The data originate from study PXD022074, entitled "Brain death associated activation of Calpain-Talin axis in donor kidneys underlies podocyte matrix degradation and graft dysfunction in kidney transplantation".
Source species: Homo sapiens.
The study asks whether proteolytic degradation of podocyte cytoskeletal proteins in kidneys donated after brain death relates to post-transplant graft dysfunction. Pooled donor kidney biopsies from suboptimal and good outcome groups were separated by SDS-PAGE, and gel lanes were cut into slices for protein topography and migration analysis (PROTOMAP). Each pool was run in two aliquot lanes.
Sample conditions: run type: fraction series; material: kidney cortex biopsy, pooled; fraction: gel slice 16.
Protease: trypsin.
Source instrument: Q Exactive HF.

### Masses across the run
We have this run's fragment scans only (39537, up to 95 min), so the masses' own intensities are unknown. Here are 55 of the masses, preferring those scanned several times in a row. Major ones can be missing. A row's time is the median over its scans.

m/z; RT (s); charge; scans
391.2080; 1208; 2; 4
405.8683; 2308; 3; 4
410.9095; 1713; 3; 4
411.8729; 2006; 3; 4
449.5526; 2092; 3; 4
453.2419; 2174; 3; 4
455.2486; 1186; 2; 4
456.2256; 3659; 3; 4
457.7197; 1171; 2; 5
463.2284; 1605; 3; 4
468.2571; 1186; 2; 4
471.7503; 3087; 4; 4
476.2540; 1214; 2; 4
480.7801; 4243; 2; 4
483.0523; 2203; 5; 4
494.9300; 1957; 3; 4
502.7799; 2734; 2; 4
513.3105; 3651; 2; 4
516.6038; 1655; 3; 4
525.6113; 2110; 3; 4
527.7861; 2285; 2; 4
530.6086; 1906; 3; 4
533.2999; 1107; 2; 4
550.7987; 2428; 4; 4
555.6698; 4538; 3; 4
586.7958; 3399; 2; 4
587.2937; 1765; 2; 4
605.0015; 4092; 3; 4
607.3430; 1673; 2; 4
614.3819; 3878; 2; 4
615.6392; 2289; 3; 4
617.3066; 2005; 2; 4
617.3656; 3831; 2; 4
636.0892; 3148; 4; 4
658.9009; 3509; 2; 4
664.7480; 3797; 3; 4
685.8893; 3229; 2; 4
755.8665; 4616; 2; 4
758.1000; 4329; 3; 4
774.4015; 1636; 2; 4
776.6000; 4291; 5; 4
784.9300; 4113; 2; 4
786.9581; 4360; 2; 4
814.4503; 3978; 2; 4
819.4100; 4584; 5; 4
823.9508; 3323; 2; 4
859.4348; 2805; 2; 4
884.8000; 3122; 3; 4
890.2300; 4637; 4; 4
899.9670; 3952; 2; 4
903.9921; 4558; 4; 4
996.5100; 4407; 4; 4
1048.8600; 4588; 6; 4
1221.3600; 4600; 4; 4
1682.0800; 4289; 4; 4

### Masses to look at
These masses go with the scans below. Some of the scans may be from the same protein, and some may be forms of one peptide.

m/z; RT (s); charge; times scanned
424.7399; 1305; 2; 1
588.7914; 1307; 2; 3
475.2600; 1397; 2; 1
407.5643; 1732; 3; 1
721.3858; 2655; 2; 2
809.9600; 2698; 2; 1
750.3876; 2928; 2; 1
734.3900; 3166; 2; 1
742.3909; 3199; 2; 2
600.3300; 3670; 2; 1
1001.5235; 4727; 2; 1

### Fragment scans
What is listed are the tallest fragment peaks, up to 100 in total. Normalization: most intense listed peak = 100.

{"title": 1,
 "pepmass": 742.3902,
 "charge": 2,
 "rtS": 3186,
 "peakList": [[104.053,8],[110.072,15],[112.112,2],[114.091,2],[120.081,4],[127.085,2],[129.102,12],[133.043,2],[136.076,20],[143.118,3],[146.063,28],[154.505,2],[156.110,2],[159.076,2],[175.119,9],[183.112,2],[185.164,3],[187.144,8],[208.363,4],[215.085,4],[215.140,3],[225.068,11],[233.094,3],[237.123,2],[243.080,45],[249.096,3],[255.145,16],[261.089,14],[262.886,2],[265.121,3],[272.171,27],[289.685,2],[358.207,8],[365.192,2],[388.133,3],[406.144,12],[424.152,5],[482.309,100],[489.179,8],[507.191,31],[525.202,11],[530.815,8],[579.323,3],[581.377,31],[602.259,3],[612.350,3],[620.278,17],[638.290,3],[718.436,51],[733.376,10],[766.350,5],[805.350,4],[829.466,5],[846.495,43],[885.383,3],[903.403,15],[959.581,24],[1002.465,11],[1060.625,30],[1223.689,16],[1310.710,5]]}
Sequence: (+26.02)-M(+15.99)SYTLQHVPIPR (very likely)
What each peak is: 104.053: imm. M, 110.072: imm. H, 136.076: imm. Y, 146.063: a1, 175.119: y1, 187.144: int TL-CO, 215.140: int TL, 233.094: a2, 237.123: int YT-CO, 243.080: b2-H2O, 255.145: y2-NH3, 261.089: b2, 265.121: int YT, 272.171: y2, 365.192: int QHV, 406.144: b3-H2O, 424.152: b3, 482.309: y4, 507.191: b4-H2O, 525.202: b4, 530.815: y9 2+, 581.377: y5, 612.350: y10 2+, 620.278: b5-H2O, 638.290: b5, 718.436: y6, 733.376: p-H2O 2+, 766.350: b6, 829.466: y7-NH3, 846.495: y7, 885.383: b7-H2O, 903.403: b7, 959.581: y8, 1002.465: b8, 1060.625: y9, 1223.689: y10, 1310.710: y11

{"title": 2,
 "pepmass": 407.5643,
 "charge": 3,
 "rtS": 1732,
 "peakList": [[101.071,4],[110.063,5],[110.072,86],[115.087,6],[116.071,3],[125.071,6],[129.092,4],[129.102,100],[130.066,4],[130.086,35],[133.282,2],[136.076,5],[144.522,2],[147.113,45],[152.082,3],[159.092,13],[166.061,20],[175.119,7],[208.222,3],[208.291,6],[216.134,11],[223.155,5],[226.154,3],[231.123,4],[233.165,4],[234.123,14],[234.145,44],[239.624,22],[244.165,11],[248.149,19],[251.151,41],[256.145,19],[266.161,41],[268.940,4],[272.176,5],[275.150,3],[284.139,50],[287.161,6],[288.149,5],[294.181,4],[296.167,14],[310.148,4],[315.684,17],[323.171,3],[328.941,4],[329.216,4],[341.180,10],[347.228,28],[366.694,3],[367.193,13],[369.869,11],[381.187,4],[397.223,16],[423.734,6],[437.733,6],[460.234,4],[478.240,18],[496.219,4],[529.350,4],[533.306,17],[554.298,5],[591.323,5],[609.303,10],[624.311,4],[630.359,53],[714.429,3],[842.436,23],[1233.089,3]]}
Sequence: IHKPDPWLSK (near certain)
What each peak is: 110.072: imm. H, 129.102: y1-H2O, 130.086: y1-NH3, 147.113: y1, 159.092: imm. W, 216.134: y2-H2O, 223.155: a2, 226.154: int KP, 234.145: y2, 251.151: b2, 256.145: int PW-CO, 266.161: int HK, 284.139: int PW, 287.161: b5-H2O 2+, 296.167: b5 2+, 315.684: y5 2+, 329.216: y3-H2O, 341.180: int KPD, 347.228: y3, 369.869: y9 3+, 397.223: int PWL, 437.733: b7 2+, 478.240: int HKPD, 496.219: int PDPW, 533.306: y4, 554.298: y9 2+, 591.323: b5, 609.303: int PDPWL, 630.359: y5, 842.436: y7

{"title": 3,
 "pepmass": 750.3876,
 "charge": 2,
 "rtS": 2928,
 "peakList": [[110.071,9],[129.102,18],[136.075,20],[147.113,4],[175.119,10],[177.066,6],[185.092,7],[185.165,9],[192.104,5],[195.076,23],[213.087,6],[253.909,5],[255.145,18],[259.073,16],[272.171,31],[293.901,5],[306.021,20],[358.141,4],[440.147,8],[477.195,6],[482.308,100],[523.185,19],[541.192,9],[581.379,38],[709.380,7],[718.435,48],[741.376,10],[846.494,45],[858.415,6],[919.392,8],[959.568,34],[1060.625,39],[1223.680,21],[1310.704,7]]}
Relative to scan 1, the neutral mass is about 15.99 Da heavier. Recurring here: scan 1's y4, y5, y6, y7, y8, y9, y10 and y11. Shifted by that mass: that scan's b3 to 440.147, b4 to 541.192, b7 to 919.392.
Sequence: (+42.01)-M(+15.99)SYTLQHVPIPR (very likely)
What each peak is: 110.071: imm. H, 136.075: imm. Y, 175.119: y1, 213.087: b2-CH4SO, 255.145: y2-NH3, 259.073: b2-H2O, 272.171: y2, 440.147: b3, 477.195: b4-CH4SO, 482.308: y4, 523.185: b4-H2O, 541.192: b4, 581.379: y5, 718.435: y6, 741.376: p-H2O 2+, 846.494: y7, 919.392: b7, 959.568: y8, 1060.625: y9, 1223.680: y10, 1310.704: y11

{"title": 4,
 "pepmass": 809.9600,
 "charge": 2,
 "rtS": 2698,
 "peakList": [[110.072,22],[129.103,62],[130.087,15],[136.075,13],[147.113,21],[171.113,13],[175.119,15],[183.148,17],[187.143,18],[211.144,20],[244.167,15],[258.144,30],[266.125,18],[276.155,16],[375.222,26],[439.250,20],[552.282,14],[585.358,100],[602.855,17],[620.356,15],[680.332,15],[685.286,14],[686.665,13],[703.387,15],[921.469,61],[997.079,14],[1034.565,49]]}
Sequence: TLAEHQQLIPLVEK (near certain)
What each peak is: 110.072: imm. H, 129.103: y1-H2O, 130.087: y1-NH3, 147.113: y1, 183.148: int IP-CO, 187.143: a2, 211.144: int IP, 258.144: y2-H2O, 266.125: int HQ, 276.155: y2, 375.222: y3, 552.282: b5, 585.358: y5, 602.855: y10 2+, 680.332: b6, 921.469: b8, 1034.565: b9

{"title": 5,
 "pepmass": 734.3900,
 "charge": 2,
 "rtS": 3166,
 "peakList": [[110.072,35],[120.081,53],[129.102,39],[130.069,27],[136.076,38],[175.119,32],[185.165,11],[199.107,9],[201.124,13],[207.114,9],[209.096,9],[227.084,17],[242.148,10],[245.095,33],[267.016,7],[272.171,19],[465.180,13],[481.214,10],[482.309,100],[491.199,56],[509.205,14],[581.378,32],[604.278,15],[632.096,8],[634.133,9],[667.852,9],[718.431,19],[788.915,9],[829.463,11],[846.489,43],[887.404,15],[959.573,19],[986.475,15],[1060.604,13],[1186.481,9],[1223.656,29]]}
Against scan 1, the neutral mass is about 16.00 Da lighter. The peaks in common include scan 1's y1, y2, y4, y5, y6, y7 and y8. Moved by the same mass: scan 1's b2 to 245.095, b4 to 509.205, b7 to 887.404, b8 to 986.475.
Sequence: (+26.02)-MSYTLQHVPIPR (very likely)
What each peak is: 110.072: imm. H, 130.069: a1, 136.076: imm. Y, 175.119: y1, 227.084: b2-H2O, 242.148: int LQ, 245.095: b2, 272.171: y2, 481.214: a4, 482.309: y4, 491.199: b4-H2O, 509.205: b4, 581.378: y5, 604.278: b5-H2O, 718.431: y6, 829.463: y7-NH3, 846.489: y7, 887.404: b7, 959.573: y8, 986.475: b8

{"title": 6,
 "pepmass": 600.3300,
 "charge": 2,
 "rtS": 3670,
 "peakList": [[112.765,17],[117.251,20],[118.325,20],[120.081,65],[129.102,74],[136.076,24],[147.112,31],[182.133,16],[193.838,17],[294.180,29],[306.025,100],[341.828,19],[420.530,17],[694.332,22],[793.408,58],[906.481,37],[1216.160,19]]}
Sequence: (+42.01)-SRGFGFVLFK (long shot)
What each peak is: 120.081: imm. F, 129.102: y1-H2O, 147.112: y1, 294.180: y2, 694.332: b6, 793.408: b7, 906.481: b8

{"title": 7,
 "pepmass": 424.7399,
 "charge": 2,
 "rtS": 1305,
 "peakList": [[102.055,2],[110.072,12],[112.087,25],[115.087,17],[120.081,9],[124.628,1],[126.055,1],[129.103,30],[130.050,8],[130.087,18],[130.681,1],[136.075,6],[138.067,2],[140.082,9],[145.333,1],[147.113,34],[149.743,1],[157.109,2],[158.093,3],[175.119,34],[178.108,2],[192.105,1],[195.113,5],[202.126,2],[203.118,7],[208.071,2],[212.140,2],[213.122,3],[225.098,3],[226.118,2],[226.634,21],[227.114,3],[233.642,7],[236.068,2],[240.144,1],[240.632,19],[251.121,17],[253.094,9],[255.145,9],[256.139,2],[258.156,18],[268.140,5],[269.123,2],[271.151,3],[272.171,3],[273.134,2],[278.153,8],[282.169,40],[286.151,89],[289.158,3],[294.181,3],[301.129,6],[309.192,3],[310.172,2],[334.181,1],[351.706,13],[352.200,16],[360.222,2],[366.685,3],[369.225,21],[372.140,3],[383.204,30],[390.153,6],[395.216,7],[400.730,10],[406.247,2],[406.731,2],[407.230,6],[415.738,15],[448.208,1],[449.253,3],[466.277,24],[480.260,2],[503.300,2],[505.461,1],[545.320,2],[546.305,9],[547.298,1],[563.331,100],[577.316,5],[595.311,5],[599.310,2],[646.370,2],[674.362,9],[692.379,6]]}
Sequence: (+42.01)-SRPPPPR (likely)
What each peak is: 102.055: a1, 112.087: imm. R-NH3, 130.050: b1, 157.109: y1-H2O, 158.093: y1-NH3, 175.119: y1, 195.113: int PP, 233.642: y4 2+, 240.632: b4 2+, 255.145: y2-NH3, 258.156: a2, 268.140: b2-H2O, 269.123: b2-NH3, 272.171: y2, 282.169: y5 2+, 286.151: b2, 289.158: b5 2+, 351.706: y6-NH3 2+, 352.200: y3-NH3, 360.222: y6 2+, 369.225: y3, 383.204: b3, 415.738: p-H2O 2+, 449.253: y4-NH3, 466.277: y4, 480.260: b4, 546.305: y5-NH3, 563.331: y5, 646.370: a6, 674.362: b6

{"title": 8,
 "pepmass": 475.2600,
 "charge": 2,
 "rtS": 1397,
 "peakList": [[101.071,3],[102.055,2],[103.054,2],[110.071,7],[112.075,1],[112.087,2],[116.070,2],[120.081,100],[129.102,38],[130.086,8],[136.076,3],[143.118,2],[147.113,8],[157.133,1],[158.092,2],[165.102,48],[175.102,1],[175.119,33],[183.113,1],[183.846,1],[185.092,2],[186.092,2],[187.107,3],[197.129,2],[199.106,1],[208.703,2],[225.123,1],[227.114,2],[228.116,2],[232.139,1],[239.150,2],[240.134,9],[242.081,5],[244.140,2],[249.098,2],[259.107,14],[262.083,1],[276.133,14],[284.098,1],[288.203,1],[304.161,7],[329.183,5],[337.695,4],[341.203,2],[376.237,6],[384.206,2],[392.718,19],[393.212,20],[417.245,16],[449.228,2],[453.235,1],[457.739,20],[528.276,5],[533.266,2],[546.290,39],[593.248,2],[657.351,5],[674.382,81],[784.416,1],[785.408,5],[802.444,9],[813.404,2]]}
Sequence: FQKELER (near certain)
What each peak is: 101.071: imm. Q, 102.055: imm. E, 112.087: imm. R-NH3, 120.081: imm. F, 158.092: y1-NH3, 175.119: y1, 259.107: b2-NH3, 276.133: b2, 304.161: y2, 329.183: y5-NH3 2+, 337.695: y5 2+, 376.237: a3, 392.718: y6-H2O 2+, 393.212: y6-NH3 2+, 417.245: y3, 528.276: y4-H2O, 533.266: b4, 546.290: y4, 657.351: y5-NH3, 674.382: y5, 785.408: y6-NH3, 802.444: y6

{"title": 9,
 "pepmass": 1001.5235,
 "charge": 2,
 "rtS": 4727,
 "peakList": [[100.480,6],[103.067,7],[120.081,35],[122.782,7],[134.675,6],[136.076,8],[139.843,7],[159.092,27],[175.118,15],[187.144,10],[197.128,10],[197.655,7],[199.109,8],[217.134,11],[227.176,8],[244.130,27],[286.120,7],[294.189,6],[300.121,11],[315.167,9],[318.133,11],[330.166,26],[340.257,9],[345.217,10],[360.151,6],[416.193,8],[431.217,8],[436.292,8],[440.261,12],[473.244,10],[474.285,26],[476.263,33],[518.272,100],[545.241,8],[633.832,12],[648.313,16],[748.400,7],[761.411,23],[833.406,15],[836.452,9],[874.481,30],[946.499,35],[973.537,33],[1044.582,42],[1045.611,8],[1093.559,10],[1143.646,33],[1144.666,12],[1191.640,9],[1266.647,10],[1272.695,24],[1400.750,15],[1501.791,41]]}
Sequence: SGVAWTQEVAVLLGDMAVR (near certain)
What each peak is: 159.092: imm. W, 175.118: y1, 227.176: int LL, 244.130: b3, 315.167: b4, 416.193: int WTQ, 476.263: y4, 648.313: y6, 874.481: y8, 973.537: y9, 1044.582: y10, 1143.646: y11, 1272.695: y12, 1400.750: y13, 1501.791: y14

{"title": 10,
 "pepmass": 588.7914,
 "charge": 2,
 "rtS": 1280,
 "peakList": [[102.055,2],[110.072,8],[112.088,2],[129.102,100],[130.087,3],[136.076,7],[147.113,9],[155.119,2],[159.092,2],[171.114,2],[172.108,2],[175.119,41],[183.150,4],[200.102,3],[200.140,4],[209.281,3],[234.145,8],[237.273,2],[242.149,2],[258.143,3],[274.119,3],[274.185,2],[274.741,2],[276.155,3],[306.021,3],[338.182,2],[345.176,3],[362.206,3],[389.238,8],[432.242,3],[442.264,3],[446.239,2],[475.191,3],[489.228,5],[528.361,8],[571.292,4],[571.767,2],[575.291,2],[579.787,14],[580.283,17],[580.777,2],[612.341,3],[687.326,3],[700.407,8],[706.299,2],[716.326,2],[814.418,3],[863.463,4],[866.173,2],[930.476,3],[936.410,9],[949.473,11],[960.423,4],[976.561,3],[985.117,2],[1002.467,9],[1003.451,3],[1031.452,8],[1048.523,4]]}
Sequence: KASWEERDR (very likely)
What each peak is: 102.055: imm. E, 112.088: imm. R-NH3, 159.092: imm. W, 175.119: y1, 200.140: b2, 489.228: y7 2+, 575.291: y4, 579.787: p-H2O 2+, 580.283: p-NH3 2+, 960.423: y7-NH3, 1002.467: b8, 1031.452: y8-NH3

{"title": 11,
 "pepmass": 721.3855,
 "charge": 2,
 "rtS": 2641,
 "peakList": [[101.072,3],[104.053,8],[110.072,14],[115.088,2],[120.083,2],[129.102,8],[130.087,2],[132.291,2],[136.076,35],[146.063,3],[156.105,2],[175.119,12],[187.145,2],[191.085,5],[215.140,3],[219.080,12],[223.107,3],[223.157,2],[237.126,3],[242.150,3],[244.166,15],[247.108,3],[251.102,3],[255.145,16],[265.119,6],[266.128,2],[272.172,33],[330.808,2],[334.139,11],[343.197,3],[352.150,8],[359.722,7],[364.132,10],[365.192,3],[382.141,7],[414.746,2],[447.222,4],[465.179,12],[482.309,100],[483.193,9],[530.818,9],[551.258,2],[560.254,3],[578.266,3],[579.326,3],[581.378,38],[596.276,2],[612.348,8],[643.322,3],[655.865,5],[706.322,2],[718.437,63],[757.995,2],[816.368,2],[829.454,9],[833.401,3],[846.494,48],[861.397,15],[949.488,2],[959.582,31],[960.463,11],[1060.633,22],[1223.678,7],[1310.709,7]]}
Against scan 5, the neutral mass is about 26.01 Da lighter. The peaks in common include that scan's y1, y2, y4, y5, y6, y7 and y8. Moved by the same mass: scan 5's b2 to 219.080, b4 to 483.193, b7 to 861.397, b8 to 960.463.
Sequence: MSYTLQHVPIPR (near certain)
What each peak is: 101.072: imm. Q, 104.053: imm. M, 110.072: imm. H, 136.076: imm. Y, 175.119: y1, 187.145: int TL-CO, 191.085: a2, 215.140: int TL, 219.080: b2, 223.107: int SY-CO, 237.126: int YT-CO, 242.150: int LQ, 247.108: int YT-H2O, 251.102: int SY, 255.145: y2-NH3, 265.119: int YT, 272.172: y2, 334.139: int SYT-H2O, 343.197: int TLQ, 352.150: int SYT, 359.722: y6 2+, 364.132: b3-H2O, 365.192: int QHV, 382.141: b3, 465.179: b4-H2O, 482.309: y4, 483.193: b4, 530.818: y9 2+, 578.266: b5-H2O, 581.378: y5, 596.276: b5, 612.348: y10 2+, 655.865: y11 2+, 706.322: b6-H2O, 718.437: y6, 833.401: a7, 846.494: y7, 861.397: b7, 959.582: y8, 960.463: b8, 1060.633: y9

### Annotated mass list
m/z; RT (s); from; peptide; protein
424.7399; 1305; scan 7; (+42.01)-SRPPPPR (uncertain); -
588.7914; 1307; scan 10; KASWEERDR; MRPS22
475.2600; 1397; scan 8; FQKELER; MRPL44
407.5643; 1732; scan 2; IHKPDPWLSK; EHHADH
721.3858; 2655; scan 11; MSYTLQHVPIPR; GLYAT
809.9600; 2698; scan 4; TLAEHQQLIPLVEK; UCHL5
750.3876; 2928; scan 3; (+42.01)-M(+15.99)SYTLQHVPIPR; GLYAT
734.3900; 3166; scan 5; (+26.02)-MSYTLQHVPIPR; GLYAT
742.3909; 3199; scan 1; (+26.02)-M(+15.99)SYTLQHVPIPR; GLYAT
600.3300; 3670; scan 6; (+42.01)-SRGFGFVLFK (only a guess); HNRNPD (or a close relative), if the peptide is right
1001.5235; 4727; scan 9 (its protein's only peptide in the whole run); SGVAWTQEVAVLLGDMAVR; KCP (rests on one peptide)